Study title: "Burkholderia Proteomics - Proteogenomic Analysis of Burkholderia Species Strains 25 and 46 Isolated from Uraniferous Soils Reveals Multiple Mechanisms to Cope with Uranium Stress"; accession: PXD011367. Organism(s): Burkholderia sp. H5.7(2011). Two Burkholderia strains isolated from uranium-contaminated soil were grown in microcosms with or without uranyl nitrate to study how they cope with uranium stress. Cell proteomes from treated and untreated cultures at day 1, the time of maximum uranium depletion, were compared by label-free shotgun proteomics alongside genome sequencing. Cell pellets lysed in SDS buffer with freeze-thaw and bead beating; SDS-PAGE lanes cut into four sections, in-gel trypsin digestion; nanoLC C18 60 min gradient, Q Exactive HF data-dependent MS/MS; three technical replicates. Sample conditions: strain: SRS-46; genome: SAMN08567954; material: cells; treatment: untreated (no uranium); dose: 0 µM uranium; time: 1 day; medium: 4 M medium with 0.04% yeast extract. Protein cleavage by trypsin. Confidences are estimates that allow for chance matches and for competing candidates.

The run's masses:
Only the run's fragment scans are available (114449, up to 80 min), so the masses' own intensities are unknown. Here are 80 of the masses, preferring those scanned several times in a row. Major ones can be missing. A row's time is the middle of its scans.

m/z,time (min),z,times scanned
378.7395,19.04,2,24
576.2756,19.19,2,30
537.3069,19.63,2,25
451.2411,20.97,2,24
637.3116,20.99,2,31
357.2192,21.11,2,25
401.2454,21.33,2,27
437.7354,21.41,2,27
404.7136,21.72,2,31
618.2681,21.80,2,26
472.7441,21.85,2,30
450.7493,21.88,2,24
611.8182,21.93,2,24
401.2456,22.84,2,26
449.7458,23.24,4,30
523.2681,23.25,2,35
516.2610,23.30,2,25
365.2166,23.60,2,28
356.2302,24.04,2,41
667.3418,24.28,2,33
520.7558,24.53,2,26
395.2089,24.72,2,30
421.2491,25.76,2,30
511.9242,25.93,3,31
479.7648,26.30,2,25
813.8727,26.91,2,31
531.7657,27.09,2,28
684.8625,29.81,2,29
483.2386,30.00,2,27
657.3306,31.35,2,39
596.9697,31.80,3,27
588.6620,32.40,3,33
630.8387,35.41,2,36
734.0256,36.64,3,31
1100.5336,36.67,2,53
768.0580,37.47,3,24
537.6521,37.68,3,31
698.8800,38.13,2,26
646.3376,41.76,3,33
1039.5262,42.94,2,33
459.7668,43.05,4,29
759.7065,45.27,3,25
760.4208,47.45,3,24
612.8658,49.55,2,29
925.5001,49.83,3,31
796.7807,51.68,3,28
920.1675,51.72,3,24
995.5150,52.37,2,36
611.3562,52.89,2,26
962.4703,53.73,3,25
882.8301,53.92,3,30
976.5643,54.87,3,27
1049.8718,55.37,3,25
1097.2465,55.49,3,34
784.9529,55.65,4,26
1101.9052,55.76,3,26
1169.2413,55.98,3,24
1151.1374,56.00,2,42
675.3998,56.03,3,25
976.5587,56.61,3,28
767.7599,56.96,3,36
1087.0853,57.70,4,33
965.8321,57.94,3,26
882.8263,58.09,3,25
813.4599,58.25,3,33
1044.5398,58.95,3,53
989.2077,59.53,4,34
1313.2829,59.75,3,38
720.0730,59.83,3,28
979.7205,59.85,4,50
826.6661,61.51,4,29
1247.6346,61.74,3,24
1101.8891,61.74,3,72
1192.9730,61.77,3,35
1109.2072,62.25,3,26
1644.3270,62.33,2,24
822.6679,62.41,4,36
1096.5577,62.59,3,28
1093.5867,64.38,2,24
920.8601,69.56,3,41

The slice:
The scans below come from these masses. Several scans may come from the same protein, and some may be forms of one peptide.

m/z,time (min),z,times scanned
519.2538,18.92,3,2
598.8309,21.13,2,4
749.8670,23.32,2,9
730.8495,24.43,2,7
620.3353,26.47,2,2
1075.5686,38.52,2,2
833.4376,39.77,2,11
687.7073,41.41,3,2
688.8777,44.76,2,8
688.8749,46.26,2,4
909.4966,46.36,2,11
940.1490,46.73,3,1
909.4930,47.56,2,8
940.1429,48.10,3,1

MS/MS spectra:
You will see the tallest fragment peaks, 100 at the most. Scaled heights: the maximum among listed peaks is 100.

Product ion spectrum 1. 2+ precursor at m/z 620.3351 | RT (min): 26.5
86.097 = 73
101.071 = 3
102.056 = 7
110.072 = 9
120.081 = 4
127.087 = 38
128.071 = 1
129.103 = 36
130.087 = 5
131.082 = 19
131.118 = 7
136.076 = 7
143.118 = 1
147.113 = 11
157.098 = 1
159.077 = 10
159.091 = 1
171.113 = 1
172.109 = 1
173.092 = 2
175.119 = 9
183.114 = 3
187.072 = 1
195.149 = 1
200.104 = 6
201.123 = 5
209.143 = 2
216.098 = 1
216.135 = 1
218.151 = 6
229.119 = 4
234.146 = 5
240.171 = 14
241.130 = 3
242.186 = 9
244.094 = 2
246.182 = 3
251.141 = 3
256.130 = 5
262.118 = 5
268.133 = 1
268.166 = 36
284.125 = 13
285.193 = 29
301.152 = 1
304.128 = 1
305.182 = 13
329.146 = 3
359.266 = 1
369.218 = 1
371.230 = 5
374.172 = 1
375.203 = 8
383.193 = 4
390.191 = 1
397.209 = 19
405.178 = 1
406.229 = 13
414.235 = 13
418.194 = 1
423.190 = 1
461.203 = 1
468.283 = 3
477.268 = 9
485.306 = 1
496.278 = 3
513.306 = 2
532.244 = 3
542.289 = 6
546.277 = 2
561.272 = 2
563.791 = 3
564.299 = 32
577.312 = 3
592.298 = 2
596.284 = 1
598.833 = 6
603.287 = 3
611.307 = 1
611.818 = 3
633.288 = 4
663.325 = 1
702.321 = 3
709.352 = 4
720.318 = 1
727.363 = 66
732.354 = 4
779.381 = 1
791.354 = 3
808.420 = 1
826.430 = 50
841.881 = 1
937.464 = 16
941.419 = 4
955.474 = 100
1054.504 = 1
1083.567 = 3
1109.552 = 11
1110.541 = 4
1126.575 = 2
Call: LK[Carbamyl]EVYSATSAK (85%)
Peak identities:
86.097 imm(L/I)
102.056 imm(E)
129.103 y1-H2O
130.087 y1-NH3
131.082 SA-CO internal
136.076 imm(Y)
147.113 y1
159.077 SA internal
173.092 AT internal
201.123 y2-NH3
218.151 y2
229.119 EV internal
268.166 b2-NH3
285.193 b2
301.152 K[Carbamyl]E internal
305.182 y3
397.209 b3-NH3
406.229 y4
414.235 b3
423.190 YSAT internal
477.268 y5
485.306 a4
496.278 b4-NH3
513.306 b4
563.791 y10++
564.299 y6
611.818 parent-NH3++
709.352 y7-H2O
727.363 y7
808.420 y8-H2O
826.430 y8
937.464 y9-H2O
955.474 y9
1109.552 y10-NH3
1126.575 y10

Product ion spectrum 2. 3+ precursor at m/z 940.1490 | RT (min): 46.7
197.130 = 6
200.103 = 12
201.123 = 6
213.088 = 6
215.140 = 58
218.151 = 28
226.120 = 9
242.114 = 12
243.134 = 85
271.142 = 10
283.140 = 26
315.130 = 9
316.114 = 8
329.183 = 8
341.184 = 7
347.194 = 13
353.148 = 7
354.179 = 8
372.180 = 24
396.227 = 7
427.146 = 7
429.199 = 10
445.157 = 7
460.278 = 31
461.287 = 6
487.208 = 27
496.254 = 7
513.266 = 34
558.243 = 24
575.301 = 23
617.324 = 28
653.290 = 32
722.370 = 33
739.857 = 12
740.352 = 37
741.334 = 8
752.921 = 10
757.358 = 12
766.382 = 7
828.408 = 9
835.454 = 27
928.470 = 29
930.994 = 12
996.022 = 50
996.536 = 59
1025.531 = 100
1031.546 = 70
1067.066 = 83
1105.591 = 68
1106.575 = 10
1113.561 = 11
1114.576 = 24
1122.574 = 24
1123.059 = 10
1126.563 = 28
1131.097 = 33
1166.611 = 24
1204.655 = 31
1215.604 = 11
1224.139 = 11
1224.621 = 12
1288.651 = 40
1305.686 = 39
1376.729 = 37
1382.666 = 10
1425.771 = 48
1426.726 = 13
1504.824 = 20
Call: LEEDAQAAGTAAADKATVGNVLFDIEAK (99%)
Peak identities:
200.103 AQ internal
201.123 y2-NH3
215.140 a2
218.151 y2
243.134 b2
271.142 AQA internal
315.130 DAQ internal
316.114 EDA internal
329.183 y3-H2O
347.194 y3
372.180 b3
429.199 DIEA internal
445.157 EEDA internal
460.278 y4
487.208 b4
558.243 b5
575.301 y5
722.370 y6
752.921 y14++
757.358 b16++
835.454 y7
996.022 y20++
1031.546 y21++
1067.066 y22++
1105.591 y10
1113.561 b23-H2O++
1122.574 b23++
1131.097 y23++
1166.611 y24++
1204.655 y11
1215.604 y25-NH3++
1224.139 y25++
1288.651 y26++
1305.686 y12
1376.729 y13
1504.824 y14

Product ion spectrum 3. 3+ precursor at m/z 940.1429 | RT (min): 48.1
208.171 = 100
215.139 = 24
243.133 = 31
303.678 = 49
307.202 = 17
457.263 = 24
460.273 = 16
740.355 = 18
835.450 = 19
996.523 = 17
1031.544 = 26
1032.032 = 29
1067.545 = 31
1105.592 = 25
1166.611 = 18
Same precursor as scan 2. Recurring here: that scan's b2, y4, y7, y10, y21++ and y24++.
Call: LEEDAQAAGTAAADKATVGNVLFDIEAK (60%)
Peak identities:
215.139 a2
243.133 b2
460.273 y4
835.450 y7
1031.544 y21++
1105.592 y10
1166.611 y24++

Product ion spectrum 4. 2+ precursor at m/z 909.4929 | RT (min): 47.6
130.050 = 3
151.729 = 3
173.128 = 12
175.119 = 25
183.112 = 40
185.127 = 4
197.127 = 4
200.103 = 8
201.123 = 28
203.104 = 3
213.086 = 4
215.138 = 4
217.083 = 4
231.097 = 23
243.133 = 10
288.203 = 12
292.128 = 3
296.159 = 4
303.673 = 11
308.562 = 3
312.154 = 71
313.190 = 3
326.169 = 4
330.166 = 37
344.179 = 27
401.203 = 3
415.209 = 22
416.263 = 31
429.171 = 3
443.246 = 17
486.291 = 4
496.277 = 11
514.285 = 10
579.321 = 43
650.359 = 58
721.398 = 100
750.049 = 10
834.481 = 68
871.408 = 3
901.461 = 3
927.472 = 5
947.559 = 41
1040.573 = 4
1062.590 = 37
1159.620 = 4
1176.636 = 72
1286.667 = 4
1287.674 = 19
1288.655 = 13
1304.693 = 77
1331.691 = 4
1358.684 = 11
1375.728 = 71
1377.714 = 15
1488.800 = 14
Call: VTELAQNDLLAAYQLR (99%)
Peak identities:
173.128 a2
175.119 y1
183.112 b2-H2O
185.127 LA internal
200.103 AQ internal
201.123 b2
203.104 TE-CO internal
213.086 TE-H2O internal
215.138 EL-CO internal
231.097 TE internal
243.133 EL internal
288.203 y2
292.128 YQ internal
312.154 b3-H2O
326.169 TEL-H2O internal
330.166 b3
344.179 TEL internal
416.263 y3
429.171 AQND internal
443.246 b4
486.291 a5
496.277 b5-H2O
514.285 b5
579.321 y4
650.359 y5
721.398 y6
834.481 y7
871.408 b8
947.559 y8
1062.590 y9
1159.620 y10-NH3
1176.636 y10
1286.667 y11-H2O
1287.674 y11-NH3
1304.693 y11
1358.684 y12-NH3
1375.728 y12
1488.800 y13

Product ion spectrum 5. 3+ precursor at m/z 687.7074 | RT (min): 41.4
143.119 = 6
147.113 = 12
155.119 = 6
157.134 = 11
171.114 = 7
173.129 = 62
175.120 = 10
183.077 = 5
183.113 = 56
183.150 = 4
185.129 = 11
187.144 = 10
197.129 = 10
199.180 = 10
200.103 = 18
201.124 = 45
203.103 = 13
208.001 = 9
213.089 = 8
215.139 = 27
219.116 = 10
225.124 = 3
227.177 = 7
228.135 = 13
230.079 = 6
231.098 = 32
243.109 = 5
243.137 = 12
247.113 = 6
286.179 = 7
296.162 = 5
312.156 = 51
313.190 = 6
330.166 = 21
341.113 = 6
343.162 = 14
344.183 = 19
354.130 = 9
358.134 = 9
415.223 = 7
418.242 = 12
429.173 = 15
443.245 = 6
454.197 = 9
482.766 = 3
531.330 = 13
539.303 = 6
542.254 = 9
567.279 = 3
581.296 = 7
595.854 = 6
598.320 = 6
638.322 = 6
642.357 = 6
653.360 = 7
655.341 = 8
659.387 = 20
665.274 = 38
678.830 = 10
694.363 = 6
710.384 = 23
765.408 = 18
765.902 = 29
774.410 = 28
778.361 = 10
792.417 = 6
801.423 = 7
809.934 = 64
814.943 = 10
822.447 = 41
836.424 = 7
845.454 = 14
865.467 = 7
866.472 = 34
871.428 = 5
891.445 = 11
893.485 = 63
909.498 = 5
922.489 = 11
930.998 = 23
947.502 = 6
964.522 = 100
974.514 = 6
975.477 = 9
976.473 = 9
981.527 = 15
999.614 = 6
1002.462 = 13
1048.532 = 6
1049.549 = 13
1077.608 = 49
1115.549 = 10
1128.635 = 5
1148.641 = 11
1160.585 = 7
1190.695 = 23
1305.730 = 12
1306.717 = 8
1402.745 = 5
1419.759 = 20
Against scan 4, the neutral mass is about 243.13 Da heavier. The peaks in common include that scan's b2, b3, b4 and b8. Moved by the same mass: that scan's y1 to 418.242 (y3 here), y2 to 531.330 (y4 here), y3 to 659.387 (y5 here), y4 to 822.447 (y6 here), y5 to 893.485 (y7 here).
Call: VTELAQNDLLAAYQLRDK (99%)
Peak identities:
147.113 y1
157.134 LA-CO internal
173.129 a2
183.113 b2-H2O
185.129 LA internal
199.180 LL-CO internal
200.103 AQ internal
201.124 b2
203.103 TE-CO internal
213.089 TE-H2O internal
215.139 EL-CO internal
225.124 EL-H2O internal
227.177 LL internal
230.079 ND internal
231.098 TE internal
243.109 QN internal
243.137 EL internal
312.156 b3-H2O
313.190 LAQ internal
330.166 b3
343.162 NDL internal
344.183 TEL internal
358.134 QND internal
415.223 TELA internal
418.242 y3
429.173 AQND internal
443.245 b4
482.766 y8++
531.330 y4
539.303 y9++
595.854 y10++
642.357 b6
653.360 y11++
659.387 y5
710.384 y12++
765.408 y13-H2O++
765.902 y13-NH3++
774.410 y13++
801.423 y14-NH3++
809.934 y14++
822.447 y6
866.472 y15++
871.428 b8
893.485 y7
922.489 y16-NH3++
930.998 y16++
947.502 y8-NH3
964.522 y8
981.527 y17++
1077.608 y9
1190.695 y10
1305.730 y11
1402.745 b13
1419.759 y12

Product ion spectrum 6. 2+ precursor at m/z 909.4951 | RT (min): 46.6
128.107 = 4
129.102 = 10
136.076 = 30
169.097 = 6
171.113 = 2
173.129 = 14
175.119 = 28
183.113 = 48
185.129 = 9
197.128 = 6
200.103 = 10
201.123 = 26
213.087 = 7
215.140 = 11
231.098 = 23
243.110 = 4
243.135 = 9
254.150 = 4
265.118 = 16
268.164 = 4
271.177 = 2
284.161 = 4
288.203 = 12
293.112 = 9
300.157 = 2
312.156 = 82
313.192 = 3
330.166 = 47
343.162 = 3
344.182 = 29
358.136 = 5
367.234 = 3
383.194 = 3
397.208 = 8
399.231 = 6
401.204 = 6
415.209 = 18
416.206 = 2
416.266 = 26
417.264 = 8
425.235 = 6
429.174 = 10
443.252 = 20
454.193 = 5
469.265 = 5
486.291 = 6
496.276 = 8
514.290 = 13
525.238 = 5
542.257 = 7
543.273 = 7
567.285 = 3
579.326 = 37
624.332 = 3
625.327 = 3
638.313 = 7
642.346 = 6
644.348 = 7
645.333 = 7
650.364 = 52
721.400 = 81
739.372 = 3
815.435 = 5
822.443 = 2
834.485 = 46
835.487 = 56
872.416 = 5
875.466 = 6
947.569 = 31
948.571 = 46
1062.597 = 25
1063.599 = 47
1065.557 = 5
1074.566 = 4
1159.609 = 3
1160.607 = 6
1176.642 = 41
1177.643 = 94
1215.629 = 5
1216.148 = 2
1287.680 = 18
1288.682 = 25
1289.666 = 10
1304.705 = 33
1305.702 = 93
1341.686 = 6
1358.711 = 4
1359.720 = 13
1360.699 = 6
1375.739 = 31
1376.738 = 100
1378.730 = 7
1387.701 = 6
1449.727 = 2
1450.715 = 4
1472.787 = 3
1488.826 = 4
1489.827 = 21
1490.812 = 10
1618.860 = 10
Same precursor as scan 4. Shared peaks include that scan's y6, y7, y8, y9, y10, y11, y12 and y13.
Call: VTELAQNDLLAAYQLR (99%)
Peak identities:
136.076 imm(Y)
173.129 a2
175.119 y1
183.113 b2-H2O
185.129 LA internal
200.103 AQ internal
201.123 b2
213.087 TE-H2O internal
215.140 EL-CO internal
231.098 TE internal
243.110 QN internal
243.135 EL internal
271.177 y2-NH3
288.203 y2
312.156 b3-H2O
330.166 b3
343.162 NDL internal
344.182 TEL internal
358.136 QND internal
416.266 y3
425.235 b4-H2O
429.174 AQND internal
443.252 b4
486.291 a5
496.276 b5-H2O
514.290 b5
579.326 y4
624.332 b6-H2O
625.327 b6-NH3
642.346 b6
650.364 y5
721.400 y6
834.485 y7
947.569 y8
1062.597 y9
1159.609 y10-NH3
1176.642 y10
1287.680 y11-NH3
1288.682 y11-NH3 iso1
1304.705 y11
1358.711 y12-NH3
1375.739 y12
1488.826 y13

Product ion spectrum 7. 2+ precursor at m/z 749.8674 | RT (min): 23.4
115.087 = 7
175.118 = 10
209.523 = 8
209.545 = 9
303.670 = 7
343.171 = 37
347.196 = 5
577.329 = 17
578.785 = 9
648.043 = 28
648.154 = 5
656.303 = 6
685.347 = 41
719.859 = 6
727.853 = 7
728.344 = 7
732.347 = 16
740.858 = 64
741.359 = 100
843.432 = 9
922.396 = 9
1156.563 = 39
Call: EGRPSEHETLTSR (90%)
Peak identities:
175.118 y1
343.171 b3
577.329 y5
578.785 y10++
656.303 b6
685.347 y12++
740.858 parent-H2O++
741.359 parent-NH3++
843.432 y7
922.396 b8
1156.563 y10

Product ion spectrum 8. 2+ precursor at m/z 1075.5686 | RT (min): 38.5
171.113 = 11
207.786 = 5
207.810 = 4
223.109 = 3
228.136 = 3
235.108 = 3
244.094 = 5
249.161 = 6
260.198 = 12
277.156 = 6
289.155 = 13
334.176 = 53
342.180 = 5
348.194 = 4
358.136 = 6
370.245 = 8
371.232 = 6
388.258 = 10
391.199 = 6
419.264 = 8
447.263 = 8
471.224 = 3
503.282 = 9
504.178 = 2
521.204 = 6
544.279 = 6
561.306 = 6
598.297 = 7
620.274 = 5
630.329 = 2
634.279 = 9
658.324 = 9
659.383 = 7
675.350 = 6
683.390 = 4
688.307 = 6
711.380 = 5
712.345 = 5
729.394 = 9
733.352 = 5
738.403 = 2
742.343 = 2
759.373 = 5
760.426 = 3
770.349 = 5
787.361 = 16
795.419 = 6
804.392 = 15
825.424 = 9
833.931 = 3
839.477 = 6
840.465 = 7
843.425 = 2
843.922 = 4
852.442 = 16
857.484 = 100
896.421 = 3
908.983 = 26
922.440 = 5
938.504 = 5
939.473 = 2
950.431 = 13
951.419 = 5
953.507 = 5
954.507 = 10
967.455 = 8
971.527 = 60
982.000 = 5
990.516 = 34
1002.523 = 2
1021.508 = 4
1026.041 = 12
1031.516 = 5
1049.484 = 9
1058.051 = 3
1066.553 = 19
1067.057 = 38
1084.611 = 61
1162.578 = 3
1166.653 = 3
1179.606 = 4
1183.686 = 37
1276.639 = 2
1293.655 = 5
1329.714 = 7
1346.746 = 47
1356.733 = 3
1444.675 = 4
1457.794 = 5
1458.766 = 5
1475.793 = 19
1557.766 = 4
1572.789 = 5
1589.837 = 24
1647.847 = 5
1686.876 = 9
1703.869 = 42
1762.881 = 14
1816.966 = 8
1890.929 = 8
Call: VAYIND[Carbamidomethyl]AYVLNPTRDQIK (65%); else VAYID[Carbamidomethyl]NAYVLNPTRDQIK (5%)
Peak identities (top candidate):
171.113 b2
228.136 IN internal
235.108 AY internal
244.094 D[Carbamidomethyl]A internal
249.161 YI-CO internal
260.198 y2
277.156 YI internal
334.176 b3
348.194 AYI internal
358.136 ND[Carbamidomethyl]A internal
370.245 y3-H2O
371.232 y3-NH3
388.258 y3
391.199 YIN internal
419.264 a4
447.263 b4
471.224 IND[Carbamidomethyl]A internal
503.282 y4
521.204 ND[Carbamidomethyl]AY internal
544.279 b5-NH3
561.306 b5
598.297 PTRDQ internal
659.383 y5
711.380 PTRDQI internal
733.352 b6
760.426 y6
787.361 b7-NH3
795.419 y13++
804.392 b7
839.477 y7-H2O
840.465 y7-NH3
843.425 y14-H2O++
843.922 y14-NH3++
852.442 y14++
857.484 y7
908.983 y15++
950.431 b8-NH3
953.507 y8-H2O
954.507 y8-NH3
967.455 b8
971.527 y8
982.000 y16-NH3++
990.516 y16++
1002.523 b17++
1026.041 y17++
1049.484 b9-NH3
1066.553 parent-H2O++
1067.057 parent-NH3++
1084.611 y9
1162.578 b10-NH3
1166.653 y10-NH3
1179.606 b10
1183.686 y10
1276.639 b11-NH3
1293.655 b11
1329.714 y11-NH3
1346.746 y11
1572.789 y13-NH3
1589.837 y13
1647.847 b14
1703.869 y14
1762.881 b15
1816.966 y15
1890.929 b16

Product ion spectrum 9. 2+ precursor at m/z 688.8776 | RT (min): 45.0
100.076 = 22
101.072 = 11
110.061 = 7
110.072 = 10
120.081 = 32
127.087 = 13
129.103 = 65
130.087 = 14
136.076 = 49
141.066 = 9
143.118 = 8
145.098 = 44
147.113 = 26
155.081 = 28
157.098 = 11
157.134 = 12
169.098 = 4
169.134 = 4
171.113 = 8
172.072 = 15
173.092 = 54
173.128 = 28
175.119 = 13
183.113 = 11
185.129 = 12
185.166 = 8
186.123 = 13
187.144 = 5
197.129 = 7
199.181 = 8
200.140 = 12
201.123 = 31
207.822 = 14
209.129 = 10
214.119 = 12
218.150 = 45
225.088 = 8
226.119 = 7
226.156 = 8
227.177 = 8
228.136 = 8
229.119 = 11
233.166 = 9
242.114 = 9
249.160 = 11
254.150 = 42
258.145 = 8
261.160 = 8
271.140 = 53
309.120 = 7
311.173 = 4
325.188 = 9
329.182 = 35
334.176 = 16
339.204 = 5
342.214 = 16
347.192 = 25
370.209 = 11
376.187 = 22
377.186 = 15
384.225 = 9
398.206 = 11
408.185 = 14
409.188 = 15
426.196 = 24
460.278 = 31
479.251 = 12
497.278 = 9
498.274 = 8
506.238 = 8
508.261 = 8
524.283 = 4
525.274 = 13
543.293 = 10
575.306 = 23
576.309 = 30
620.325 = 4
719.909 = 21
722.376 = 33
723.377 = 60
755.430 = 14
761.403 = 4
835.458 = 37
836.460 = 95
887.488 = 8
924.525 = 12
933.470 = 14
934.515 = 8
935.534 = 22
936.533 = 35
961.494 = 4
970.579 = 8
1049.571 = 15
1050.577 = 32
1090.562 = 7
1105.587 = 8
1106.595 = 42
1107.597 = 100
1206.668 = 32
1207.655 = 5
Relative to scan 2, this peptide measures about 1441.68 Da lighter. The peaks in common include that scan's y2, y3, y4, y5, y6, y7 and y10.
Call: ATVGNVLFDIEAK (99%)
Peak identities:
120.081 imm(F)
129.103 y1-H2O
130.087 y1-NH3
145.098 a2
147.113 y1
155.081 b2-H2O
173.092 b2
200.140 y2-H2O
201.123 y2-NH3
218.150 y2
254.150 b3-H2O
258.145 TVG internal
271.140 VGN internal
311.173 b4-H2O
329.182 b4
347.192 y3
370.209 VGNV internal
376.187 LFD internal
384.225 GNVL internal
426.196 b5-NH3
460.278 y4
524.283 b6-H2O
525.274 b6-NH3
575.306 y5
722.376 y6
835.458 y7
934.515 y8
1105.587 y10

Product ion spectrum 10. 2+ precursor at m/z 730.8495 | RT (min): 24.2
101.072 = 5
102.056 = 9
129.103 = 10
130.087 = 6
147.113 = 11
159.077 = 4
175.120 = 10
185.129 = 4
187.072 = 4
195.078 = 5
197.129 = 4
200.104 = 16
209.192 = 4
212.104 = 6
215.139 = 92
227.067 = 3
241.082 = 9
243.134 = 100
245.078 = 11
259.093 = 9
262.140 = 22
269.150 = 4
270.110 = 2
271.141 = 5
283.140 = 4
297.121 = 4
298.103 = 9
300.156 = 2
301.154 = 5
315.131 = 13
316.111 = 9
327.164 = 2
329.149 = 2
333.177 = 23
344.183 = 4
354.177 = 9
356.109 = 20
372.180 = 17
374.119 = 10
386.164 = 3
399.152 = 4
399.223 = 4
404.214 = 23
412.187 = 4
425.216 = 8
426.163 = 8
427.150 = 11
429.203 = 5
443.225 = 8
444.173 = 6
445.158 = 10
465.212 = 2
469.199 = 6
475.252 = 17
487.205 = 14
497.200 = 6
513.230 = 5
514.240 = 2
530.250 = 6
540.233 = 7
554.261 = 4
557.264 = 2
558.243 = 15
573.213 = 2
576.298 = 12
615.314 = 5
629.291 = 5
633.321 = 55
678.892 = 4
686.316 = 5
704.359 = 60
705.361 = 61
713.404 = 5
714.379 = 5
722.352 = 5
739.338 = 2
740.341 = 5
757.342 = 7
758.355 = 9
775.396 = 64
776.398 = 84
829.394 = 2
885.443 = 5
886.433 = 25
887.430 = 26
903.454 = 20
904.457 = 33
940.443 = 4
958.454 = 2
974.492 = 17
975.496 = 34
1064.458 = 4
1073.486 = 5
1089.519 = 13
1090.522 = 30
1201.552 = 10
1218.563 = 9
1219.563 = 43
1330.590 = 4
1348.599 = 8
Compared with scan 2, the neutral mass is about 1357.74 Da lighter. Shared peaks include that scan's b2, b3, b4 and b5.
Call: LEEDAQAAGTAAADK (99%)
Peak identities:
101.072 imm(Q)
102.056 imm(E)
129.103 y1-H2O
130.087 y1-NH3
147.113 y1
159.077 GT internal
187.072 DA internal
200.104 AQ internal
215.139 a2
227.067 ED-H2O internal
241.082 EE-H2O internal
243.134 b2
245.078 ED internal
259.093 EE internal
262.140 y2
271.141 AQA internal
315.131 DAQ internal
329.149 AAAD internal
333.177 y3
344.183 a3
356.109 EED-H2O internal
372.180 b3
374.119 EED internal
404.214 y4
443.225 y10-H2O++
444.173 EDAQ internal
445.158 EEDA internal
469.199 b4-H2O
475.252 y5
487.205 b4
530.250 a5
540.233 b5-H2O
558.243 b5
576.298 y6
615.314 y7-H2O
633.321 y7
704.359 y8
757.342 b7
775.396 y9
885.443 y10-H2O
886.433 y10-NH3
887.430 y10-NH3 iso1
903.454 y10
974.492 y11
1089.519 y12
1218.563 y13
1330.590 y14-NH3

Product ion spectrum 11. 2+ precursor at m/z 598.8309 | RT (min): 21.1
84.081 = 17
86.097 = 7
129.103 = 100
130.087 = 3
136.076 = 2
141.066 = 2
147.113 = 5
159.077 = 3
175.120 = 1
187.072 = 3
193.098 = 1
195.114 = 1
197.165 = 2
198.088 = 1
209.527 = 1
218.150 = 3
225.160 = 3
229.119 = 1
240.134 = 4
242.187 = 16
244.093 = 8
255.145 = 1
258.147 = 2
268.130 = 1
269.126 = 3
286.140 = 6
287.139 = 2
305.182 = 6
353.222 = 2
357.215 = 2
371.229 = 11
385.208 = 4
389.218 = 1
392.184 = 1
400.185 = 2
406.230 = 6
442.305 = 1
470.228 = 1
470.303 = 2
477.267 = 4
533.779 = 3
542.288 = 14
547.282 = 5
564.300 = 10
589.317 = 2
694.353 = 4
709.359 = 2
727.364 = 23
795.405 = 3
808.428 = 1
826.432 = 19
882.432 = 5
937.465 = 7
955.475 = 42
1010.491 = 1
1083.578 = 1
Against scan 1, this peptide measures about 43.01 Da lighter. Recurring here: scan 1's y2, y3, y4, y5, y6, y7, y8 and y9. Moved by the same mass, divided by the ion's charge: that scan's b2 to 242.187, b3 to 371.229, b4 to 470.303, y10 to 1083.578, y10++ to 542.288.
Call: LKEVYSATSAK (95%)
Peak identities:
84.081 imm(K-NH3)
86.097 imm(L/I)
129.103 y1-H2O
130.087 y1-NH3
136.076 imm(Y)
141.066 SA-H2O internal
147.113 y1
159.077 SA internal
218.150 y2
225.160 b2-NH3
229.119 EV internal
240.134 KE-H2O internal
242.187 b2
258.147 KE internal
305.182 y3
353.222 b3-H2O
357.215 KEV internal
371.229 b3
392.184 EVY internal
406.230 y4
442.305 a4
470.303 b4
477.267 y5
533.779 y10-NH3++
542.288 y10++
564.300 y6
709.359 y7-H2O
727.364 y7
808.428 y8-H2O
826.432 y8
937.465 y9-H2O
955.475 y9
1083.578 y10
Probable second peptide in the scan: ADGASTFGTNQK (2+), giving b2 187.072, b3 244.093, y3 389.218, y5 547.282, y6 694.353, y7 795.405, y8 882.432, y10 1010.491

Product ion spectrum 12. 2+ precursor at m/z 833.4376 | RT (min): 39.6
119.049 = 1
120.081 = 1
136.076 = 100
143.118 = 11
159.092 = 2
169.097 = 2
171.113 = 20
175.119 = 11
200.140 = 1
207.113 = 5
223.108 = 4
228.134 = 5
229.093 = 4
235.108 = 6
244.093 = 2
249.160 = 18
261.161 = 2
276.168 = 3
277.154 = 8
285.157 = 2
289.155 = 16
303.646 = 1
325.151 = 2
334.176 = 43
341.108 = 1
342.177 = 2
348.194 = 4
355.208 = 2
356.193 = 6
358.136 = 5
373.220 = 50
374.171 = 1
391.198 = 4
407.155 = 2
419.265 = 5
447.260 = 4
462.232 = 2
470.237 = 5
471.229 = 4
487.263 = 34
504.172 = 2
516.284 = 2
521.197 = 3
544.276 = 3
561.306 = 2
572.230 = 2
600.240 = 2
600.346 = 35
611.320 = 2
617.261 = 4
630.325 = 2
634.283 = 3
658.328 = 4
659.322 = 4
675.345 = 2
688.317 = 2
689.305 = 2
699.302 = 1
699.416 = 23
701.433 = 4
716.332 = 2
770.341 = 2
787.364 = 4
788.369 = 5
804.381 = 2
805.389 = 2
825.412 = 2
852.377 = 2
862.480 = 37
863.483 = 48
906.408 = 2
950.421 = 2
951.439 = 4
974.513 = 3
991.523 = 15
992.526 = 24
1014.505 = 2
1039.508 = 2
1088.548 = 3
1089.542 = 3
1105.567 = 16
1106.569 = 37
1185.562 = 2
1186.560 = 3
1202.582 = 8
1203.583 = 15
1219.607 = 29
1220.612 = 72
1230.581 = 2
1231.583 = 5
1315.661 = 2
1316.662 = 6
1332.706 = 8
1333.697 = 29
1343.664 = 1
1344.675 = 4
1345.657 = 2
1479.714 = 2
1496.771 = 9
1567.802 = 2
Call: VAYIND[Carbamidomethyl]AYVLNPTR (65%); else VAYID[Carbamidomethyl]NAYVLNPTR (5%)
Peak identities (top candidate):
136.076 imm(Y)
143.118 a2
171.113 b2
175.119 y1
200.140 IN-CO internal
207.113 AY-CO internal
228.134 IN internal
235.108 AY internal
244.093 D[Carbamidomethyl]A internal
249.160 YI-CO internal
276.168 y2
277.154 YI internal
334.176 b3
348.194 AYI internal
355.208 y3-H2O
356.193 y3-NH3
358.136 ND[Carbamidomethyl]A internal
373.220 y3
391.198 YIN internal
407.155 D[Carbamidomethyl]AY internal
419.265 a4
447.260 b4
462.232 AYIN internal
470.237 y4-NH3
487.263 y4
521.197 ND[Carbamidomethyl]AY internal
544.276 b5-NH3
561.306 b5
600.346 y5
699.416 y6
716.332 b6-NH3
787.364 b7-NH3
862.480 y7
950.421 b8-NH3
1088.548 y9-NH3
1089.542 y9-NH3 iso1
1105.567 y9
1202.582 y10-NH3
1219.607 y10
1315.661 y11-NH3

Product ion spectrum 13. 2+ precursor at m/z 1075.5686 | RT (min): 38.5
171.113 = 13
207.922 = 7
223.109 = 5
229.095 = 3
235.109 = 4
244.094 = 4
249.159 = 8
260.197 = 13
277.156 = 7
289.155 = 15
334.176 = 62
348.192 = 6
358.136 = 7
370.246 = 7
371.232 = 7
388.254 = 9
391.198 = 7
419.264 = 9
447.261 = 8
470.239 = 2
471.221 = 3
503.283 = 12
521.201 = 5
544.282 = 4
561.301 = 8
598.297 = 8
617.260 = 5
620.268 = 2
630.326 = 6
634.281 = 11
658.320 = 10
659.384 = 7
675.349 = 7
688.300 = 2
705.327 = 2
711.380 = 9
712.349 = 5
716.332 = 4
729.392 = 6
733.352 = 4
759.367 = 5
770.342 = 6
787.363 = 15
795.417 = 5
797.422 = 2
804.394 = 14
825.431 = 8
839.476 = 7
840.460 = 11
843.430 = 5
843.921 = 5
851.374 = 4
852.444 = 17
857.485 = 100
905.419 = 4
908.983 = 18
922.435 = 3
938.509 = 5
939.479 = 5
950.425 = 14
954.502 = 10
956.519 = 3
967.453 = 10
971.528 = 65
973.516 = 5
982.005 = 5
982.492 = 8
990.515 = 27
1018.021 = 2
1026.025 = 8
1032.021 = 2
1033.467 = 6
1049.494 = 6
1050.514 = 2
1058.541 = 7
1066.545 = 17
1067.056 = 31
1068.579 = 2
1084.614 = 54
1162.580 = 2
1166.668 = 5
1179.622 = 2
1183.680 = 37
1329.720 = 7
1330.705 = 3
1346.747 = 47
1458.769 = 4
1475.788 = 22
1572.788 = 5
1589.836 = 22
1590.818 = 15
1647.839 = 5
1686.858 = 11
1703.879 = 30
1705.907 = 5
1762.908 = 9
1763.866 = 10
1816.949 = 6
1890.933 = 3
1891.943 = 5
Call: VAYIND[Carbamidomethyl]AYVLNPTRDQIK (50%); else VAYID[Carbamidomethyl]NAYVLNPTRDQIK (20%)
Peak identities (top candidate):
171.113 b2
235.109 AY internal
244.094 D[Carbamidomethyl]A internal
249.159 YI-CO internal
260.197 y2
277.156 YI internal
334.176 b3
348.192 AYI internal
358.136 ND[Carbamidomethyl]A internal
370.246 y3-H2O
371.232 y3-NH3
388.254 y3
391.198 YIN internal
419.264 a4
447.261 b4
470.239 PTRD internal
471.221 IND[Carbamidomethyl]A internal
503.283 y4
521.201 ND[Carbamidomethyl]AY internal
544.282 b5-NH3
561.301 b5
598.297 PTRDQ internal
659.384 y5
711.380 PTRDQI internal
716.332 b6-NH3
733.352 b6
787.363 b7-NH3
795.417 y13++
804.394 b7
839.476 y7-H2O
840.460 y7-NH3
843.430 y14-H2O++
843.921 y14-NH3++
852.444 y14++
857.485 y7
908.983 y15++
950.425 b8-NH3
954.502 y8-NH3
967.453 b8
971.528 y8
982.005 y16-NH3++
990.515 y16++
1026.025 y17++
1049.494 b9-NH3
1067.056 parent-NH3++
1084.614 y9
1162.580 b10-NH3
1183.680 y10
1329.720 y11-NH3
1346.747 y11
1572.788 y13-NH3
1589.836 y13
1647.839 b14
1686.858 y14-NH3
1703.879 y14
1816.949 y15
1890.933 b16
1891.943 b16 iso1

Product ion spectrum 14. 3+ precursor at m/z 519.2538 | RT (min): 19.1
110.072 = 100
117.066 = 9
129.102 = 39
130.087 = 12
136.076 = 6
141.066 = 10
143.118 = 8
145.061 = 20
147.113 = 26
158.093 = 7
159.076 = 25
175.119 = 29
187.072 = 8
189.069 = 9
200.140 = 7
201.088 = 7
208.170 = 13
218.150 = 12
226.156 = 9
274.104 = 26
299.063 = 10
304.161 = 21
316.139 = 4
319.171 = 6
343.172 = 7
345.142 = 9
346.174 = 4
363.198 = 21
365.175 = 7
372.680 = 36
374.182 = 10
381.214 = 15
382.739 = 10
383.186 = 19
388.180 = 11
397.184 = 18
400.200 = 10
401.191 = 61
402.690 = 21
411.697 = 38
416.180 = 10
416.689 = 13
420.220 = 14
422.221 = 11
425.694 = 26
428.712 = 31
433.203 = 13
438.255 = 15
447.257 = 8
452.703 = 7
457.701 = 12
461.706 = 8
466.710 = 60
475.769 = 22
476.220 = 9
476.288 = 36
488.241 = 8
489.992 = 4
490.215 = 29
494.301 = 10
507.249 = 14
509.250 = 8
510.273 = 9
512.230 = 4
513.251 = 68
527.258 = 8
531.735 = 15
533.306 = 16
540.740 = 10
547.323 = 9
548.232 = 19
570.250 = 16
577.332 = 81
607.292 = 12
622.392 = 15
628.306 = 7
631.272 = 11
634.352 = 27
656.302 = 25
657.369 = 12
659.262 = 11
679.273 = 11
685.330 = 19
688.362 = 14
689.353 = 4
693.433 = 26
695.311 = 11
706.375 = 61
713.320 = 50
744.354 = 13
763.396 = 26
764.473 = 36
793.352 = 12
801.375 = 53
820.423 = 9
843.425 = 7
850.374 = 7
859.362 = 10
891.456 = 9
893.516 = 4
Relative to scan 7, the neutral mass is about 57.02 Da heavier. The peaks in common include that scan's b3, y1, y5 and y7. Shifted by that mass, divided by the ion's charge: that scan's b6 to 713.320, y10++ to 607.292.
Call: EGRPSE[Carbamidomethyl]HETLTSR (75%)
Peak identities:
110.072 imm(H)
158.093 y1-NH3
159.076 a2
175.119 y1
187.072 b2
343.172 b3
346.174 y3-NH3
363.198 y3
416.689 b7-H2O++
422.221 y7++
425.694 b7++
476.288 y4
490.215 b8++
509.250 b5-H2O
513.251 parent-H2O+++
527.258 b5
531.735 b9-H2O++
540.740 b9++
577.332 y5
607.292 y10++
685.330 a6
688.362 y6-H2O
689.353 y6-NH3
695.311 b6-H2O
706.375 y6
713.320 b6
843.425 y7
850.374 b7

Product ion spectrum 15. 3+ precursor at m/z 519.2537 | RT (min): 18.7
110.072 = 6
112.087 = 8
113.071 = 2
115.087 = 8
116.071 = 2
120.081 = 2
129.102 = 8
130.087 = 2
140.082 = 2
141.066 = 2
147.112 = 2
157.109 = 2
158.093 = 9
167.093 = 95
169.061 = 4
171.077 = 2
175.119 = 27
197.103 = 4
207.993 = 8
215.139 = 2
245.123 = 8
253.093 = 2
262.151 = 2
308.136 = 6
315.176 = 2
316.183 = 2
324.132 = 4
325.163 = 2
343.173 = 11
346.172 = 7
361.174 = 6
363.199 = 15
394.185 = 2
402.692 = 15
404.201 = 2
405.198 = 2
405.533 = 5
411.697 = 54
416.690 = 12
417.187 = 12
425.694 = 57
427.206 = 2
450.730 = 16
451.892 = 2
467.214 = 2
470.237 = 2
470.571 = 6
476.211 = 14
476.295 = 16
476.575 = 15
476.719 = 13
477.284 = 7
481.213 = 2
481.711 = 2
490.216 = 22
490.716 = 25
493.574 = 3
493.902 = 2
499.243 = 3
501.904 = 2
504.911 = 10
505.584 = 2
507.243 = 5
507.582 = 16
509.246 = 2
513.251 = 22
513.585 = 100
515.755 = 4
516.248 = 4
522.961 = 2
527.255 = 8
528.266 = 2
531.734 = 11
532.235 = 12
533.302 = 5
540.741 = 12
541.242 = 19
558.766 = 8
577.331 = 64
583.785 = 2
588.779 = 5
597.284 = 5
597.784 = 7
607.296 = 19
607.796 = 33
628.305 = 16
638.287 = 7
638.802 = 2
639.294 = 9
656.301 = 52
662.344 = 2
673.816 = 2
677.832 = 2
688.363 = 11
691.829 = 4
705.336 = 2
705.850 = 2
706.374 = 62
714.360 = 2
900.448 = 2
Relative to scan 7, the neutral mass is about 57.02 Da heavier. The peaks in common include scan 7's b3, b6, y1 and y5. Shifted by that mass, divided by the ion's charge: scan 7's y7 to 900.448, y10++ to 607.296.
Call: EGRPSEH[Carbamidomethyl]ETLTSR (90%)
Peak identities:
110.072 imm(H)
112.087 imm(R-NH3)
157.109 y1-H2O
158.093 y1-NH3
169.061 b2-H2O
175.119 y1
215.139 TL internal
245.123 y2-NH3
262.151 y2
315.176 a3
324.132 EH[Carbamidomethyl] internal
325.163 b3-H2O
343.173 b3
346.172 y3-NH3
363.199 y3
405.198 y10+++
416.690 b7-H2O++
417.187 b7-H2O++ iso1
425.694 b7++
450.730 y7++
470.237 RPSE internal
481.213 b8-H2O++
490.216 b8++
490.716 b8++ iso1
509.246 b5-H2O
513.251 parent-H2O+++
527.255 b5
531.734 b9-H2O++
532.235 b9-H2O++ iso1
540.741 b9++
558.766 y9++
577.331 y5
597.284 b10++
607.296 y10++
628.305 a6
638.287 b6-H2O
638.802 b11-H2O++
639.294 b11-NH3++
656.301 b6
688.363 y6-H2O
705.336 y12-NH3++
706.374 y6
900.448 y7

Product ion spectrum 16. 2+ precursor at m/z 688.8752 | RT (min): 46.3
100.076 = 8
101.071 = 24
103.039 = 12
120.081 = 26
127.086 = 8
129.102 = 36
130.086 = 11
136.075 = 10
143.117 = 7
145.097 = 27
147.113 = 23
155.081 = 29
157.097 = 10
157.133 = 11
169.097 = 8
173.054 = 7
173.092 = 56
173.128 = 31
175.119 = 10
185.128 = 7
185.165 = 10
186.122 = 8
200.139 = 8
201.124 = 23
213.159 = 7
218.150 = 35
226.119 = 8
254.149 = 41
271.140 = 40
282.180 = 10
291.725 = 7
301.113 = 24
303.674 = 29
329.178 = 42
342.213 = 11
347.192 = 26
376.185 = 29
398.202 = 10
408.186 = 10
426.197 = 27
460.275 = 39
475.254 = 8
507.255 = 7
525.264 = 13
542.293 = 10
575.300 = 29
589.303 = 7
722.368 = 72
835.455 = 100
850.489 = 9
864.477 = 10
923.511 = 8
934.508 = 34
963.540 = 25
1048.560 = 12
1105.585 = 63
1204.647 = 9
The same precursor as scan 9. The peaks in common include scan 9's y2, y3, y4, y5, y6, y7, y8 and y10.
Call: ATVGNVLFDIEAK (99%)
Peak identities:
120.081 imm(F)
129.102 y1-H2O
130.086 y1-NH3
145.097 a2
147.113 y1
155.081 b2-H2O
157.097 VG internal
173.092 b2
185.165 VL-CO internal
200.139 y2-H2O
201.124 y2-NH3
213.159 VL internal
218.150 y2
254.149 b3-H2O
271.140 VGN internal
329.178 b4
347.192 y3
376.185 LFD internal
426.197 b5-NH3
460.275 y4
475.254 VLFD internal
525.264 b6-NH3
542.293 b6
575.300 y5
722.368 y6
835.455 y7
934.508 y8
1048.560 y9
1105.585 y10
1204.647 y11

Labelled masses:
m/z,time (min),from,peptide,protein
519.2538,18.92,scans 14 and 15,EGRPSEH[Carbamidomethyl]ETLTSR,pnp
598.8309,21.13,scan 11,LKEVYSATSAK,pnp
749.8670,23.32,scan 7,EGRPSEHETLTSR,pnp
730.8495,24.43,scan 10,LEEDAQAAGTAAADK,pnp
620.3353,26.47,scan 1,LK[Carbamyl]EVYSATSAK,pnp
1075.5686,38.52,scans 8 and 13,VAYIND[Carbamidomethyl]AYVLNPTRDQIK (uncertain),-
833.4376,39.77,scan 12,VAYIND[Carbamidomethyl]AYVLNPTR (uncertain),-
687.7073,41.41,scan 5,VTELAQNDLLAAYQLRDK,pnp
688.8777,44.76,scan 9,ATVGNVLFDIEAK,pnp
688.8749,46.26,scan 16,ATVGNVLFDIEAK,pnp
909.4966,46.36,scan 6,VTELAQNDLLAAYQLR,pnp
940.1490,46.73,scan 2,LEEDAQAAGTAAADKATVGNVLFDIEAK,pnp
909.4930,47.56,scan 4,VTELAQNDLLAAYQLR,pnp
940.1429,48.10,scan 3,LEEDAQAAGTAAADKATVGNVLFDIEAK (uncertain),"pnp, if the peptide is right"

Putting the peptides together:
- Scans 1, 2, 4, 5, 6, 7, 9, 10, 11, 15 and 16: 7 peptides of Polyribonucleotide nucleotidyltransferase (pnp, A0A0J5WN52, Burkholderia cepacia). These scans cover residues 83-95, 248-265 and 272-310 of its 715 residues. Scans 3 and 14 may belong here too.